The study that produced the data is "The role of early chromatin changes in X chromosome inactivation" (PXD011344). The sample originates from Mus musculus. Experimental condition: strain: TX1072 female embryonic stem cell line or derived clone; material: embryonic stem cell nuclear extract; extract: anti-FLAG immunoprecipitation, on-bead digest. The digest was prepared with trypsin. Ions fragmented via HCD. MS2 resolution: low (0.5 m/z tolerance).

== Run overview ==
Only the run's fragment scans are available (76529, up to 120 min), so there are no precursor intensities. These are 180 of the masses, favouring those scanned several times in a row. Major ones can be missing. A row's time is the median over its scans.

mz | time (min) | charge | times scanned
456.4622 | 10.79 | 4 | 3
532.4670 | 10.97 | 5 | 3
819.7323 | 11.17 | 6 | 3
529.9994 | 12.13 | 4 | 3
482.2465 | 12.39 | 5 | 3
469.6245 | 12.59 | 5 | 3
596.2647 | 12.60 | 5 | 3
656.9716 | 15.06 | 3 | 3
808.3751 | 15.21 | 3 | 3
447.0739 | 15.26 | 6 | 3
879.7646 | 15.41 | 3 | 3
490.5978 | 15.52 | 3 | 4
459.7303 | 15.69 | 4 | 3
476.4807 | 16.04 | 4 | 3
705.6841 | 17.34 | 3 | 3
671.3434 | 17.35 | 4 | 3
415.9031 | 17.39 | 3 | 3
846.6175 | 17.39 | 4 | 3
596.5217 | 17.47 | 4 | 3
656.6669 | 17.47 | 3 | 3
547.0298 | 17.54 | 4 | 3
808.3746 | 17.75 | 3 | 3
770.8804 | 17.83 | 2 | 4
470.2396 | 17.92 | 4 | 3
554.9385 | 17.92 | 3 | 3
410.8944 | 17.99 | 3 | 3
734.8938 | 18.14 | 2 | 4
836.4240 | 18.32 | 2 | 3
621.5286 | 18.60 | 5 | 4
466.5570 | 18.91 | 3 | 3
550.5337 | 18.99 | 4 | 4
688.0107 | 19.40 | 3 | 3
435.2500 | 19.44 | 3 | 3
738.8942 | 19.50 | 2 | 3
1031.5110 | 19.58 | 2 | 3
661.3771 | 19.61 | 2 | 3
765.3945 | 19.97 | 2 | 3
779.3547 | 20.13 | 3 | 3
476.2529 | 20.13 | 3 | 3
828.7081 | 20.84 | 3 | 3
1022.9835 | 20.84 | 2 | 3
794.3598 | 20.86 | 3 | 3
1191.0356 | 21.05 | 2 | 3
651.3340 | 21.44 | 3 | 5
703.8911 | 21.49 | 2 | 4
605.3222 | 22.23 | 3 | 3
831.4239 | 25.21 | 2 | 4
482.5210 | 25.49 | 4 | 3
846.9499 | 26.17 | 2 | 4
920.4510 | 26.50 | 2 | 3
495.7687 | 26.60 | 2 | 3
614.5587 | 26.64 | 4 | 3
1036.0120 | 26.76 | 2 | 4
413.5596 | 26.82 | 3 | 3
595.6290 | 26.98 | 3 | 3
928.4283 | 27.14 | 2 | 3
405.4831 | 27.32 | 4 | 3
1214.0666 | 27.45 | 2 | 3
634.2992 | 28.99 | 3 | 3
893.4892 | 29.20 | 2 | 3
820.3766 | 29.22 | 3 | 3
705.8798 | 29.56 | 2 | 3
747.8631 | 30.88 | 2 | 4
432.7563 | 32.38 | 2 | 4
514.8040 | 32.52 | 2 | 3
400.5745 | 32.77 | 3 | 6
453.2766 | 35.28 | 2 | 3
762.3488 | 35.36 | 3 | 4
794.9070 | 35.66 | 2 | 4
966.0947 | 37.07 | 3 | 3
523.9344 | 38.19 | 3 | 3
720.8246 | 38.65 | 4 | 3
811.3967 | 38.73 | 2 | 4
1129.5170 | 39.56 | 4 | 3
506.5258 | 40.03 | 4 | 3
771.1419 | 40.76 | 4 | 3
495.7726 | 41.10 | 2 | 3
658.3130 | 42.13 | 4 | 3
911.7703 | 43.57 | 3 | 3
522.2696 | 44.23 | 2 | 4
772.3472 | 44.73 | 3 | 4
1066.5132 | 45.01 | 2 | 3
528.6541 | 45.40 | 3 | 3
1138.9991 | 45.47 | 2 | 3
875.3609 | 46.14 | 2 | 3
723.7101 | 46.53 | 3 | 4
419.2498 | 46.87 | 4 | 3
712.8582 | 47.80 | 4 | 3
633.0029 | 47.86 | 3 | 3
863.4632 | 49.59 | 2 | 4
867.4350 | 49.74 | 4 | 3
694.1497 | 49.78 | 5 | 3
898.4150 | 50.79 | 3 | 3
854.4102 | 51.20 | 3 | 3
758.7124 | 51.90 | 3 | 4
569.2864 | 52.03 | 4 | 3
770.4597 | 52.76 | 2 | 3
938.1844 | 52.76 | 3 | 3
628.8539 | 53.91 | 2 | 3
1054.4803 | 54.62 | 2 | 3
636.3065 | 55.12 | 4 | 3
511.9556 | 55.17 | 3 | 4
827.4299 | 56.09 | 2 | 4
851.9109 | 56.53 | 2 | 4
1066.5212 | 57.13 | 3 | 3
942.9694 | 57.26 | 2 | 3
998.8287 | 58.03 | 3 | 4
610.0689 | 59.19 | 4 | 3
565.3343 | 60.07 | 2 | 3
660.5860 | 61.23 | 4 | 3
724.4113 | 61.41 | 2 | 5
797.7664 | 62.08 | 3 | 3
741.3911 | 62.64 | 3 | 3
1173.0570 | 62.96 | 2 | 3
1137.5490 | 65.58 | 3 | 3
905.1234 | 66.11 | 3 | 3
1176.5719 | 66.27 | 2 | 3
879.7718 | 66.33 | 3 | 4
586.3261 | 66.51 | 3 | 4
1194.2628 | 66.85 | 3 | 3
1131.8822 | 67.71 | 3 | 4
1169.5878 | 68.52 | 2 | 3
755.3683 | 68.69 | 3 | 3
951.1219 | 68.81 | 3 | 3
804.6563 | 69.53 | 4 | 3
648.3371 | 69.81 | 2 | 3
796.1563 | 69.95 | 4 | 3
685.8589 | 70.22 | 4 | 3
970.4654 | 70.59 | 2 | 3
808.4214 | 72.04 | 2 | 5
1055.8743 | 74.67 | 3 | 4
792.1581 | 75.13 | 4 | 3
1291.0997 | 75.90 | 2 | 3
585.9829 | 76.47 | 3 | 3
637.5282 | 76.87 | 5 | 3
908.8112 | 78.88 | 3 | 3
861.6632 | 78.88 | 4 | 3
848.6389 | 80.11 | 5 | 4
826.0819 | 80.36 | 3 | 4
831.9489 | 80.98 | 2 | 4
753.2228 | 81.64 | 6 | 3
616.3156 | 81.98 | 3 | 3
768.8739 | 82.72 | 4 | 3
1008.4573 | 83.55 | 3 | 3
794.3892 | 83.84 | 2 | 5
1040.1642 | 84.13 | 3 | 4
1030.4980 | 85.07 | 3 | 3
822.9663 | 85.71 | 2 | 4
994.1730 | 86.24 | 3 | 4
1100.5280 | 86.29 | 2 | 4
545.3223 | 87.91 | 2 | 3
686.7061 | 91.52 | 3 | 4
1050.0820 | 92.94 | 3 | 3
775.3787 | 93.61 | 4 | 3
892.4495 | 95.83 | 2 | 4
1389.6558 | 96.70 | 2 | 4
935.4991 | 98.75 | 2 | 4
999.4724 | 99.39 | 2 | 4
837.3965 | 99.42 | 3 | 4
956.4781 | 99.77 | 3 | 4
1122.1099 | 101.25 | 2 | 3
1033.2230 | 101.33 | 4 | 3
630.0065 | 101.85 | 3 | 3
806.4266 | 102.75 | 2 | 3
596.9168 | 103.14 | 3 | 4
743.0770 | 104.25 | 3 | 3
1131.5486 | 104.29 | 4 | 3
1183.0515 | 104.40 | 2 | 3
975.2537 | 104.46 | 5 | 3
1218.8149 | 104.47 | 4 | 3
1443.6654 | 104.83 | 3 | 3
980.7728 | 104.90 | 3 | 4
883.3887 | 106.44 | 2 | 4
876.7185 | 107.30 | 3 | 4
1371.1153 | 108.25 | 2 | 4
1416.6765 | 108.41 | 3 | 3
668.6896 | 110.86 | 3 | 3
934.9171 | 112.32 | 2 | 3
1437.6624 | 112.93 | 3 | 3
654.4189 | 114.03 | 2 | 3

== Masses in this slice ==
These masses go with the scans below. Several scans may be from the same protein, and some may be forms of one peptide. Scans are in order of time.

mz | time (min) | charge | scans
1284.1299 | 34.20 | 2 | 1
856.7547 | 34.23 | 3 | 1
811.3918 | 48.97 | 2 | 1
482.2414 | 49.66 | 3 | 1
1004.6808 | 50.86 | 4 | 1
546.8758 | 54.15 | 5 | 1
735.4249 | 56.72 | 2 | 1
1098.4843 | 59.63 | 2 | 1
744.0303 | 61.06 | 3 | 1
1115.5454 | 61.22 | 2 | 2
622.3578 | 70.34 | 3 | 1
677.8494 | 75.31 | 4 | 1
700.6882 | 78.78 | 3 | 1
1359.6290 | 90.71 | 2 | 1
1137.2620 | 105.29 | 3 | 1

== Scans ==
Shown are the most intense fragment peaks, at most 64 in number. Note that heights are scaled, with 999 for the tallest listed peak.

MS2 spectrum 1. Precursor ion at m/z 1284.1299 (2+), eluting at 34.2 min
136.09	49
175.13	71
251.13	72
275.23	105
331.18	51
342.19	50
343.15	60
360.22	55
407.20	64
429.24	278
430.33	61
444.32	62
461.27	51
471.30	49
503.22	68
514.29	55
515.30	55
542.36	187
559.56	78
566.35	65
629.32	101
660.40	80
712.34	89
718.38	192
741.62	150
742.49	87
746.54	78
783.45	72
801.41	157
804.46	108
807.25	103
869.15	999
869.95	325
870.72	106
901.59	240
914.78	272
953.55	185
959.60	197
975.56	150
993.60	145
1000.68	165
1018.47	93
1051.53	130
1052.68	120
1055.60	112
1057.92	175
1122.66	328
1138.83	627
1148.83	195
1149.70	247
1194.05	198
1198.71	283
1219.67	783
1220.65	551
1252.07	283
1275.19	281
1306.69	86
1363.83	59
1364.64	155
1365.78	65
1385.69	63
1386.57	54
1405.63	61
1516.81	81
Ions assigned: [(1138.83, "y19++"), (1275.19, "precursor-H2O++"), (429.24, "b3"), (542.36, "b4"), (801.41, "b7"), (975.56, "y7"), (1051.53, "b9"), (275.23, "y2"), (629.32, "b5"), (712.34, "b6-H2O"), (1306.69, "y10"), (1516.81, "y12"), (746.54, "y5"), (783.45, "b7-H2O"), (444.32, "y3-NH3"), (430.33, "b3 iso1"), (514.29, "a4"), (461.27, "y3")]
Proposed sequence: YQHLSTAYSPITTETQREWQK (confidence 99%)

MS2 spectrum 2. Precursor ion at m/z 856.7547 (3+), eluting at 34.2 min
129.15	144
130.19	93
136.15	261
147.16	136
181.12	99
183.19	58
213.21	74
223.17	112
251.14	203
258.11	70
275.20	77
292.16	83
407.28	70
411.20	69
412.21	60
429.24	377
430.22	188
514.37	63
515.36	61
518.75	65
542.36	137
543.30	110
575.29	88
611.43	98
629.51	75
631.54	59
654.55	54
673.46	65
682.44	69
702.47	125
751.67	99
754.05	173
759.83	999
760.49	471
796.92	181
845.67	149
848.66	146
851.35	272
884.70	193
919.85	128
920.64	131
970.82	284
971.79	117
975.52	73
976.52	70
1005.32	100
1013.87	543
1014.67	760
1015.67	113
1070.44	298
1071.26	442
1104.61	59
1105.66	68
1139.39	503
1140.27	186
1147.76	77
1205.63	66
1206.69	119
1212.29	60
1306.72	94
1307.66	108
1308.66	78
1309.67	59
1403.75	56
Compared with scan 1, the neutral mass is about 1.00 Da heavier. Shared peaks include that scan's b3, b4 and b5.
Ions assigned: [(759.83, "y12++ or y19+++"), (1013.87, "y17++"), (1139.39, "y19++"), (429.24, "b3"), (1070.44, "y18++"), (970.82, "y16++"), (136.15, "imm Y"), (884.70, "y14++"), (796.92, "b14++"), (129.15, "y1-H2O"), (542.36, "b4"), (147.16, "y1"), (919.85, "y15++"), (1206.69, "y9"), (1307.66, "y10"), (611.43, "b5-H2O"), (292.16, "b2"), (1308.66, "y10 iso1"), (1147.76, "b19++"), (629.51, "b5"), (258.11, "y2-NH3"), (411.20, "b3-H2O"), (1105.66, "y8"), (514.37, "a4"), (631.54, "b11++"), (1403.75, "y11-NH3"), (654.55, "y10++")]
Proposed sequence: YQHLSTAYSPITTETQ(+0.98)REWQK (confidence 50%); or YQHLSTAYSPITTETQREWQ(+0.98)K (confidence 35%)

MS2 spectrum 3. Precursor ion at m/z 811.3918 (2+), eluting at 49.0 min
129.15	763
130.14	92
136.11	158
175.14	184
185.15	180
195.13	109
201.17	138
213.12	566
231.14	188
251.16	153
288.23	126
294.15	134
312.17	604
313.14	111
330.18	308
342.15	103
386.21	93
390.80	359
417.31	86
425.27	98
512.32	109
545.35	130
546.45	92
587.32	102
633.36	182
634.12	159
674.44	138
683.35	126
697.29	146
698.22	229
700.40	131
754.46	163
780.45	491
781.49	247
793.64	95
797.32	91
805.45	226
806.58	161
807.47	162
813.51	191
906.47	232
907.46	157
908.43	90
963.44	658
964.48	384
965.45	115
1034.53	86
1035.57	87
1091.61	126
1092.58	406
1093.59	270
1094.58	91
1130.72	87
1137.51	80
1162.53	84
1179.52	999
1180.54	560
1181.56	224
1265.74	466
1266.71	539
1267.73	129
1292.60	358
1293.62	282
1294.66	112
Ions assigned: [(1179.52, "y10"), (963.44, "y8"), (312.17, "b3-H2O"), (213.12, "b2-H2O"), (1180.54, "y10 iso1"), (1092.58, "y9"), (964.48, "y8 iso1"), (1292.60, "y11"), (330.18, "b3"), (1293.62, "y11 iso1"), (1093.59, "y9 iso1"), (906.47, "y7"), (805.45, "y6"), (231.14, "b2"), (175.14, "y1"), (907.46, "y7 iso1"), (674.44, "y5"), (545.35, "y4"), (288.23, "y2"), (512.32, "b5-H2O"), (425.27, "b4-H2O"), (417.31, "y3"), (1162.53, "y10-NH3")]
Proposed sequence: ETVLSEGTMEQELR (confidence 99%)

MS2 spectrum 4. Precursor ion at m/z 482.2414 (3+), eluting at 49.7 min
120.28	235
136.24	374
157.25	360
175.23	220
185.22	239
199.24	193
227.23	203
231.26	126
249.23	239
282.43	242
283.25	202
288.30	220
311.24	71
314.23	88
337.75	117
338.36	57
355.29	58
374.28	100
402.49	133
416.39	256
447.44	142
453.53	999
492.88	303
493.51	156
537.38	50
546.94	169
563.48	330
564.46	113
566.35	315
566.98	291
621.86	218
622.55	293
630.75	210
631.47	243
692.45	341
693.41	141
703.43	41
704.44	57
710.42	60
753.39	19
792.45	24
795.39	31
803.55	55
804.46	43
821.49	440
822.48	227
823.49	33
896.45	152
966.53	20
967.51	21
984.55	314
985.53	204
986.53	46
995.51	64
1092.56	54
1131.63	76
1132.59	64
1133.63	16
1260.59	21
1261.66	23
Ions assigned: [(453.53, "y10+++"), (821.49, "y6"), (136.24, "imm Y"), (157.25, "a2 or y1-H2O"), (692.45, "y5"), (563.48, "y4"), (566.35, "y8++"), (984.55, "y7"), (492.88, "y7++"), (416.39, "y3"), (282.43, "y4++"), (185.22, "b2"), (120.28, "imm F"), (822.48, "y6 iso1"), (175.23, "y1"), (288.30, "y2"), (621.86, "y9-H2O++"), (630.75, "y9++"), (985.53, "y7 iso1"), (693.41, "y5 iso1"), (402.49, "y6-H2O++"), (337.75, "y5-H2O++"), (564.46, "y4 iso1"), (314.23, "b3"), (1131.63, "y8"), (1132.59, "y8 iso1"), (803.55, "y6-H2O"), (967.51, "y7-NH3"), (1260.59, "y9"), (966.53, "y7-H2O"), (753.39, "b6")]
Proposed sequence: SPEFYEEFKLR (confidence 99%)

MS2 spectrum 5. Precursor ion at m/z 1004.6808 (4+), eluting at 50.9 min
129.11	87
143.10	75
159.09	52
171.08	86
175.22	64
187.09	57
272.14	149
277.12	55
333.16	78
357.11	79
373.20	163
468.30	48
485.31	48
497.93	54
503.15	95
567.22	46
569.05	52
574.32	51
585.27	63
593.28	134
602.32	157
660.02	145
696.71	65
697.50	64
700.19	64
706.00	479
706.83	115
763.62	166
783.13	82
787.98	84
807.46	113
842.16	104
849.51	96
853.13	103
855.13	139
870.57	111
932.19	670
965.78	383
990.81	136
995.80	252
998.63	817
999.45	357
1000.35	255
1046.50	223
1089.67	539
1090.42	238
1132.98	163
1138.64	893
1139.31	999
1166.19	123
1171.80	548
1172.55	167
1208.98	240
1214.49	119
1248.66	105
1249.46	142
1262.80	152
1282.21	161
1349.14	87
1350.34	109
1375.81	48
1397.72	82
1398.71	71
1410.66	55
Ions assigned: [(1138.64, "b21++ or y31+++"), (932.19, "y26+++"), (1171.80, "y32+++"), (1089.67, "y30+++"), (706.00, "y13++"), (965.78, "y27+++"), (1046.50, "y29+++"), (763.62, "y14++"), (373.20, "y3"), (1282.21, "y35+++"), (602.32, "b6"), (1262.80, "y23++"), (272.14, "y2 or b3"), (593.28, "y11++"), (1214.49, "y33+++"), (870.57, "y16++"), (1248.66, "y34+++ or b35+++"), (842.16, "y23+++"), (503.15, "b5"), (171.08, "b2"), (357.11, "b4-H2O"), (143.10, "a2"), (175.22, "y1"), (585.27, "b6-NH3"), (187.09, "y3++"), (1410.66, "y13"), (574.32, "a6"), (485.31, "b5-H2O")]
Proposed sequence: GLTCQVFEQDTPGDERTGPEDVDDPQHCSGSPEDTPR selected as M+1 (confidence 85%)

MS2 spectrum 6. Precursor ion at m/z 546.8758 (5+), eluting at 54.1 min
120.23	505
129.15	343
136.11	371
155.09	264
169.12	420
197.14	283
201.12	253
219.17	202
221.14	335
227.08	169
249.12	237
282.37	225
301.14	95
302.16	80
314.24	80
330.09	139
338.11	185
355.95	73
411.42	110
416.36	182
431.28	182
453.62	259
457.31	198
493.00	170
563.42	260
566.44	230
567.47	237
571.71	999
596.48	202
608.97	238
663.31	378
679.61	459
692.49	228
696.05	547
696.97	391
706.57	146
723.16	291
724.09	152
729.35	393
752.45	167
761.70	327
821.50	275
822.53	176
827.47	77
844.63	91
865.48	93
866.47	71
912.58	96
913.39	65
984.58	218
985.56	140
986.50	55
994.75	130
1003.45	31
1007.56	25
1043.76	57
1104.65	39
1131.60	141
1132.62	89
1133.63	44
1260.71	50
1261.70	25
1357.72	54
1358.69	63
Against scan 4, this peptide measures about 1285.64 Da heavier. Shared peaks include that scan's y4++, y5, y6, y7, y7++, y8, y8++ and y9.
Ions assigned: [(696.05, "y16+++"), (120.23, "imm F"), (679.61, "y10++"), (729.35, "y17+++"), (663.31, "y15+++"), (136.11, "imm Y"), (761.70, "y18+++"), (723.16, "y11++"), (821.50, "y6"), (563.42, "y4"), (201.12, "b2"), (608.97, "y14+++"), (566.44, "y8++"), (692.49, "y5"), (282.37, "y4++"), (984.58, "y7"), (431.28, "b4-H2O"), (416.36, "y3"), (822.53, "y6 iso1"), (493.00, "y7++"), (1131.60, "y8"), (985.56, "y7 iso1"), (330.09, "b3-H2O"), (411.42, "y6++"), (912.58, "y14++"), (1132.62, "y8 iso1"), (1043.76, "y16++"), (1357.72, "y10"), (1260.71, "y9"), (1261.70, "y9 iso1")]
Proposed sequence: EAFTPVVYHNKSPEFYEEFKLR (confidence 99%)

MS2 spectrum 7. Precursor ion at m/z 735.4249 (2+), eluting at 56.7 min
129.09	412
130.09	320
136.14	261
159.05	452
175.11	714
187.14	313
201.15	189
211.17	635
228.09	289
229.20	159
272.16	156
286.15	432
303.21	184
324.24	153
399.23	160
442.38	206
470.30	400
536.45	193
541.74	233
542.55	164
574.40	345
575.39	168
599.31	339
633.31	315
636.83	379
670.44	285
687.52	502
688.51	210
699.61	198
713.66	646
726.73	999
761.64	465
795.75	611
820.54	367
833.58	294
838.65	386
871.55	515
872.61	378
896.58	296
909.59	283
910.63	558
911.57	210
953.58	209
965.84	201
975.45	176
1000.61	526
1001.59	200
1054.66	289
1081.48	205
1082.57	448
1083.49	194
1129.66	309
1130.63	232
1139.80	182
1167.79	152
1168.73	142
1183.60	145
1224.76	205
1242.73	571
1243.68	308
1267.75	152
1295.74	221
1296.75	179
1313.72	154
Ions assigned: [(726.73, "precursor-H2O++"), (175.11, "y1"), (211.17, "b2-NH3"), (1242.73, "y12"), (1000.61, "y10"), (871.55, "y9"), (687.52, "y7"), (470.30, "b4"), (574.40, "y6"), (599.31, "b5"), (1129.66, "y11"), (1243.68, "y12 iso1"), (896.58, "b8"), (1054.66, "b10"), (228.09, "b2"), (670.44, "b6 or y7-NH3"), (1130.63, "y11 iso1"), (1295.74, "b13"), (688.51, "y7 iso1"), (953.58, "b9"), (442.38, "a4"), (1224.76, "b12"), (1001.59, "y10 iso1"), (303.21, "y3"), (1296.75, "b13 iso1"), (575.39, "y6 iso1"), (399.23, "y4-NH3"), (324.24, "b3-NH3"), (1167.79, "b11"), (1267.75, "a13"), (1168.73, "b11 iso1")]
Proposed sequence: ARLEEAILGTIGAR (confidence 99%)

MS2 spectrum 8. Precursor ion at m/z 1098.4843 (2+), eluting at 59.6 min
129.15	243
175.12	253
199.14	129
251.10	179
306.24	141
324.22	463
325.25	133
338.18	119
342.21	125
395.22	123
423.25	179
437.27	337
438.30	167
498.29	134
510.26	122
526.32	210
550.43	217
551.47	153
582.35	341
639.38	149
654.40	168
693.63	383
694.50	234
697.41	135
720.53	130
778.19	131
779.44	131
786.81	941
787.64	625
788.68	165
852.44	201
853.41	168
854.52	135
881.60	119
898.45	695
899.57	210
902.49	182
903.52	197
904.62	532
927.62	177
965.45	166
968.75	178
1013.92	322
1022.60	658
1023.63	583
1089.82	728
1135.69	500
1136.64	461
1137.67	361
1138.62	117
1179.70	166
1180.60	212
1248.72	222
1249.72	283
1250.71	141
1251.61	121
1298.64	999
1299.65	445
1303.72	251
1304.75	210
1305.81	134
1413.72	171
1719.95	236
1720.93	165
Ions assigned: [(1298.64, "y10"), (1089.82, "precursor-H2O++"), (898.45, "b7"), (904.62, "y14++"), (1299.65, "y10 iso1"), (582.35, "y4"), (175.12, "y1"), (526.32, "b4"), (899.57, "b7 iso1"), (1413.72, "y11"), (654.40, "b5"), (697.41, "y5"), (498.29, "a4 or b8++"), (338.18, "y2")]
Proposed sequence: MKEHQEDPEMLMDLMYR (confidence 99%)

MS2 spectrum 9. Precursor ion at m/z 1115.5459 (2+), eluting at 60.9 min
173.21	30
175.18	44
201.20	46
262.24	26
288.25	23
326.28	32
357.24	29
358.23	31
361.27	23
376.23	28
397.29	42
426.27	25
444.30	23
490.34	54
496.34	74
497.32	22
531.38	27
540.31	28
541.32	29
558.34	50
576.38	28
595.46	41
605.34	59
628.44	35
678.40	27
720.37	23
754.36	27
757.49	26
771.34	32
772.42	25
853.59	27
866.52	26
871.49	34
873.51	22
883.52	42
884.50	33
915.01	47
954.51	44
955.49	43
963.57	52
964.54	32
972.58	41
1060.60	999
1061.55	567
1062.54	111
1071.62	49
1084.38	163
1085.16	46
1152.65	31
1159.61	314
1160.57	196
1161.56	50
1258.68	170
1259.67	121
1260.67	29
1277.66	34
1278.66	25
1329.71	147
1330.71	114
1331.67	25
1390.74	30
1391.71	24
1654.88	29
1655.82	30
Ions assigned: [(1060.60, "y10"), (1061.55, "y10 iso1"), (1159.61, "y11"), (1160.57, "y11 iso1"), (1258.68, "y12"), (1329.71, "y13"), (1259.67, "y12 iso1"), (1330.71, "y13 iso1"), (605.34, "y5"), (490.34, "y4"), (963.57, "y9"), (558.34, "b6-H2O"), (1071.62, "b11"), (201.20, "b2"), (954.51, "b10-H2O"), (175.18, "y1"), (883.52, "b9-H2O"), (972.58, "b10"), (964.54, "y9 iso1"), (771.34, "b8-NH3"), (1152.65, "b12-H2O"), (358.23, "b4-NH3"), (173.21, "a2"), (1655.82, "y16 iso1"), (357.24, "b4-H2O"), (1654.88, "y16"), (576.38, "b6"), (262.24, "y2"), (720.37, "y6"), (361.27, "y3"), (288.25, "b3"), (444.30, "b5-H2O"), (873.51, "a9")]
Proposed sequence: SISSSNPDLAVVPGSVDDEVSR (confidence 99%)

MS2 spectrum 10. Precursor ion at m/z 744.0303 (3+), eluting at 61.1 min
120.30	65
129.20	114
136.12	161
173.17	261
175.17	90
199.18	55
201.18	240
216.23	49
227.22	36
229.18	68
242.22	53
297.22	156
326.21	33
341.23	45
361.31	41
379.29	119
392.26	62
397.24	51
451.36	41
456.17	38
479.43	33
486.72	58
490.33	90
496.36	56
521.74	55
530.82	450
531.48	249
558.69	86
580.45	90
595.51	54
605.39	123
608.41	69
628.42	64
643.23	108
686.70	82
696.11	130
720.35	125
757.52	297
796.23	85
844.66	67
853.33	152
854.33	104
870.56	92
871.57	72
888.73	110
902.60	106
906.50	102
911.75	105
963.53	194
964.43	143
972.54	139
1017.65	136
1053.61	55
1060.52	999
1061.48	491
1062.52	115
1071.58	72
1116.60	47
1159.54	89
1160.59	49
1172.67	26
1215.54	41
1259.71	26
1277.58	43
The same neutral mass as scan 9, at another charge and at about the same time. Recurring here: that scan's y1, y3, y4, y5, y6, y9, y10 and y11.
Ions assigned: [(1060.52, "y10"), (1061.48, "y10 iso1"), (530.82, "y10++"), (173.17, "a2"), (201.18, "b2"), (963.53, "y9"), (964.43, "y9 iso1"), (972.54, "b10"), (720.35, "y6"), (605.39, "y5"), (906.50, "y8"), (490.33, "y4"), (175.17, "y1"), (580.45, "y11++"), (1159.54, "y11"), (1071.58, "b11"), (1053.61, "b11-H2O"), (1160.59, "y11 iso1"), (361.31, "y3")]
Proposed sequence: SISSSNPDLAVVPGSVDDEVSR (confidence 99%)

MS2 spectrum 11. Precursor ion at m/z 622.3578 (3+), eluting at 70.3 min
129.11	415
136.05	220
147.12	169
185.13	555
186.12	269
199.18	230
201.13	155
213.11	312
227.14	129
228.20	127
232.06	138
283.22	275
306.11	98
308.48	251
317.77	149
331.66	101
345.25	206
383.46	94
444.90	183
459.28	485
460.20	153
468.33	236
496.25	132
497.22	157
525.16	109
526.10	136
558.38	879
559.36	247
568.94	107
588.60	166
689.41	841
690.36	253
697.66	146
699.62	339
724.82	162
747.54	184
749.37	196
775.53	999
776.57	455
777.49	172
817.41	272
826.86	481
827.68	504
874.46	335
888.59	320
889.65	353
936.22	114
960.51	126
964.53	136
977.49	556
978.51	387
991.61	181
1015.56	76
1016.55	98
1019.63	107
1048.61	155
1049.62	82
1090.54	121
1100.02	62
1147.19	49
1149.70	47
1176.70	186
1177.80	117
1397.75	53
Ions assigned: [(775.53, "b7"), (558.38, "y5"), (689.41, "y6"), (977.49, "y9"), (185.13, "a2"), (459.28, "y4"), (826.86, "y15++"), (776.57, "b7 iso1"), (978.51, "y9 iso1"), (699.62, "y13++"), (874.46, "y8"), (888.59, "b8"), (213.11, "b2"), (283.22, "b5++"), (817.41, "y7"), (690.36, "y6 iso1"), (559.36, "y5 iso1"), (468.33, "b4"), (345.25, "y3"), (1176.70, "b11"), (747.54, "a7"), (444.90, "b8++"), (991.61, "b9"), (1048.61, "b10"), (460.20, "y4 iso1"), (232.06, "y2"), (496.25, "b9++"), (1090.54, "y10"), (1177.80, "b11 iso1"), (525.16, "b10++"), (331.66, "b6++"), (1049.62, "b10 iso1"), (1397.75, "y13")]
Proposed sequence: LVVRPPIICGQMVNLGR (confidence 99%)

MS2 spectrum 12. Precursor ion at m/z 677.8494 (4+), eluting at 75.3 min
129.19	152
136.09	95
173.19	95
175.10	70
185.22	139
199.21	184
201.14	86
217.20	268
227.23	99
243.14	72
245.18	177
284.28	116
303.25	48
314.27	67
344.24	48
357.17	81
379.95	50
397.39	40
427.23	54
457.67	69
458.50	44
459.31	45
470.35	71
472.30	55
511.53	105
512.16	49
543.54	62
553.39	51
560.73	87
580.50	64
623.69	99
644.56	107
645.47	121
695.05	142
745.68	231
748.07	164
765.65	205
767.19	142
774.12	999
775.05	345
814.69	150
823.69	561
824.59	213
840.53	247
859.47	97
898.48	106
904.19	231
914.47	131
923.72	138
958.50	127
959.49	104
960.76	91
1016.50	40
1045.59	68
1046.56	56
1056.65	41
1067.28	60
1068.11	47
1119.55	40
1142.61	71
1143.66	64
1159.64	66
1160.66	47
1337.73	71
Ions assigned: [(774.12, "y13++"), (823.69, "y14++"), (217.20, "a2"), (745.68, "y12++"), (245.18, "b2"), (129.19, "y1-H2O"), (695.05, "y11++"), (923.72, "y16++"), (914.47, "y16-H2O++"), (644.56, "y10++"), (898.48, "y7"), (227.23, "b2-H2O"), (1142.61, "y9-NH3"), (1159.64, "y9"), (1143.66, "y9-NH3 iso1"), (580.50, "y9++"), (1067.28, "y19++"), (427.23, "b4-H2O"), (553.39, "y4"), (344.24, "b3"), (303.25, "y2"), (1160.66, "y9 iso1")]
Proposed sequence: MLVTMSLSSLVGTTQNFSEEHLRK (confidence 99%)

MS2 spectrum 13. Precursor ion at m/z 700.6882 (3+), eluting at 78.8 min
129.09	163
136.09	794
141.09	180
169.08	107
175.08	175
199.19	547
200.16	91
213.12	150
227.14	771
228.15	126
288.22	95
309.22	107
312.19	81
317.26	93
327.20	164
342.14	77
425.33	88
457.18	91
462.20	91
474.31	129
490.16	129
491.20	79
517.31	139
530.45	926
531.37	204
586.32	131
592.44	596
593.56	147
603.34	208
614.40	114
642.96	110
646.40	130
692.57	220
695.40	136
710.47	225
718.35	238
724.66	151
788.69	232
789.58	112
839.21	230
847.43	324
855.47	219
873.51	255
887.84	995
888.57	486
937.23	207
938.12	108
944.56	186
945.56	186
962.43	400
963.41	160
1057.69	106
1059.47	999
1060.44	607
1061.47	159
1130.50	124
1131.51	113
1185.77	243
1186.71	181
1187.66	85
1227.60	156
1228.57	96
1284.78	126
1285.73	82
Ions assigned: [(1059.47, "y9"), (530.45, "y9++"), (136.09, "imm Y"), (1060.44, "y9 iso1"), (962.43, "y8"), (847.43, "y7"), (873.51, "b8"), (718.35, "y6"), (710.47, "b7"), (855.47, "b8-H2O"), (603.34, "y5"), (141.09, "a2"), (175.08, "y1"), (963.41, "y8 iso1"), (1227.60, "y11"), (586.32, "y5-NH3"), (474.31, "y4"), (1130.50, "y10"), (614.40, "y11++"), (1131.51, "y10 iso1"), (169.08, "b2"), (1228.57, "y11 iso1")]
Proposed sequence: APTLLTLYPAPDEDEAVER (confidence 99%)

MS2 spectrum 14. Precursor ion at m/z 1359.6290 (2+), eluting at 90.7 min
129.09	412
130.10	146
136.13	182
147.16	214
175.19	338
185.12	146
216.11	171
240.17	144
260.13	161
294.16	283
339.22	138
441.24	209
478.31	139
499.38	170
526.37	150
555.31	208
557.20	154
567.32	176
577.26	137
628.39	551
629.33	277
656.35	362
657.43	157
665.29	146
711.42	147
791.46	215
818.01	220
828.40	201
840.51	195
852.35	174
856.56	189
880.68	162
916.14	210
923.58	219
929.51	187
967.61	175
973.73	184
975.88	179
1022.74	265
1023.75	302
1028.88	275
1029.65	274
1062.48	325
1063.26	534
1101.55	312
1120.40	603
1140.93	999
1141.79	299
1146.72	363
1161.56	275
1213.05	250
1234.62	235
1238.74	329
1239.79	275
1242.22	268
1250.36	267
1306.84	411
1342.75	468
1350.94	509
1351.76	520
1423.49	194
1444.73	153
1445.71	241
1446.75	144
Ions assigned: [(1120.40, "y20++"), (1350.94, "precursor-H2O++"), (129.09, "y1-H2O"), (656.35, "y5"), (1238.74, "y11"), (1062.48, "y19++ or a11"), (294.16, "y2"), (1239.79, "y11 iso1"), (147.16, "y1"), (441.24, "y3"), (555.31, "y4"), (828.40, "a9"), (856.56, "y7"), (136.13, "imm Y"), (975.88, "y17++"), (567.32, "a6"), (657.43, "y5 iso1"), (577.26, "b6-H2O")]
Proposed sequence: GYSGDDACSFSSFRPATLTVTNFFK (confidence 90%)

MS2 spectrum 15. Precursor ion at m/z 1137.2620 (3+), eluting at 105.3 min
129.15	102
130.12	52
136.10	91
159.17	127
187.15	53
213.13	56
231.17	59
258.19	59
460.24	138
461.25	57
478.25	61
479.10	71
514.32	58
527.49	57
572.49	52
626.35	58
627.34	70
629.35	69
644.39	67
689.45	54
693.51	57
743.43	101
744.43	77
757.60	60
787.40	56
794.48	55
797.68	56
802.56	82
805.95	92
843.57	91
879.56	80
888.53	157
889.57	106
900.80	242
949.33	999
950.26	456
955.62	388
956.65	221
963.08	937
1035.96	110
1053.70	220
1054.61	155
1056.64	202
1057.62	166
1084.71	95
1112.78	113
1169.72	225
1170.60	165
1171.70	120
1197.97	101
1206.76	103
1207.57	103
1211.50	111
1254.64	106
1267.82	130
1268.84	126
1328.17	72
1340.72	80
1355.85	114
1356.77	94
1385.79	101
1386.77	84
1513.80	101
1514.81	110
Ions assigned: [(949.33, "y18++"), (955.62, "y9"), (900.80, "y17++"), (1169.72, "y11"), (956.65, "y9 iso1"), (1056.64, "y10"), (1057.62, "y10 iso1"), (1170.60, "y11 iso1"), (888.53, "b8"), (460.24, "y4"), (1267.82, "b24-H2O++"), (1355.85, "y13"), (1514.81, "b14 iso1"), (889.57, "b8 iso1"), (1385.79, "b13"), (1513.80, "b14"), (743.43, "y7"), (1084.71, "b10"), (1356.77, "y13 iso1"), (805.95, "b15++"), (136.10, "imm Y"), (1386.77, "b13 iso1"), (627.34, "y6-NH3"), (644.39, "y6"), (478.25, "y9++"), (626.35, "y6-H2O"), (461.25, "y4 iso1"), (693.51, "b13++")]
Proposed sequence: LRTGPFCLPVSVDQPPPSYSVLTPDVALPGMR (confidence 90%)

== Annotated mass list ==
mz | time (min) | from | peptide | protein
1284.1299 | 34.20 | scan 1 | YQHLSTAYSPITTETQREWQK | Dock6
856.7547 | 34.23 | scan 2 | YQHLSTAYSPITTETQ(+0.98)REWQK (site uncertain) | Dock6
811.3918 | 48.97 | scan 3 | ETVLSEGTMEQELR | Dock6
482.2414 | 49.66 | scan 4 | SPEFYEEFKLR | Dock6
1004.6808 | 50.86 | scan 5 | GLTCQVFEQDTPGDERTGPEDVDDPQHCSGSPEDTPR selected as M+1 | Dock6
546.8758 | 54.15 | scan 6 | EAFTPVVYHNKSPEFYEEFKLR | Dock6
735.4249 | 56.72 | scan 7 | ARLEEAILGTIGAR | Dock6
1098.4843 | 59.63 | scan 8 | MKEHQEDPEMLMDLMYR | Dock6
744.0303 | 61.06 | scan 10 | SISSSNPDLAVVPGSVDDEVSR | Dock6
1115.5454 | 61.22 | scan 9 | SISSSNPDLAVVPGSVDDEVSR | Dock6
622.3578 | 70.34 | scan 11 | LVVRPPIICGQMVNLGR | Dock6
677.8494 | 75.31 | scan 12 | MLVTMSLSSLVGTTQNFSEEHLRK | Dock6
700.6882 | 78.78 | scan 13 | APTLLTLYPAPDEDEAVER | Dock6
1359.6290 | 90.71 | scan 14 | GYSGDDACSFSSFRPATLTVTNFFK | Dock6
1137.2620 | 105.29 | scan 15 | LRTGPFCLPVSVDQPPPSYSVLTPDVALPGMR | Dock6

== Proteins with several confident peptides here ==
- Scans 1, 2, 3, 4, 5, 6, 7, 8, 9, 10, 11, 12, 13, 14 and 15: 13 peptides of Dedicator of cytokinesis protein 6 (Dock6, Q8VDR9). These scans cover residues 127-184, 228-246, 435-459, 599-620, 665-696, 743-756, 784-800, 878-899, 1352-1365, 1537-1560 and 1601-1617 of its 2080 residues.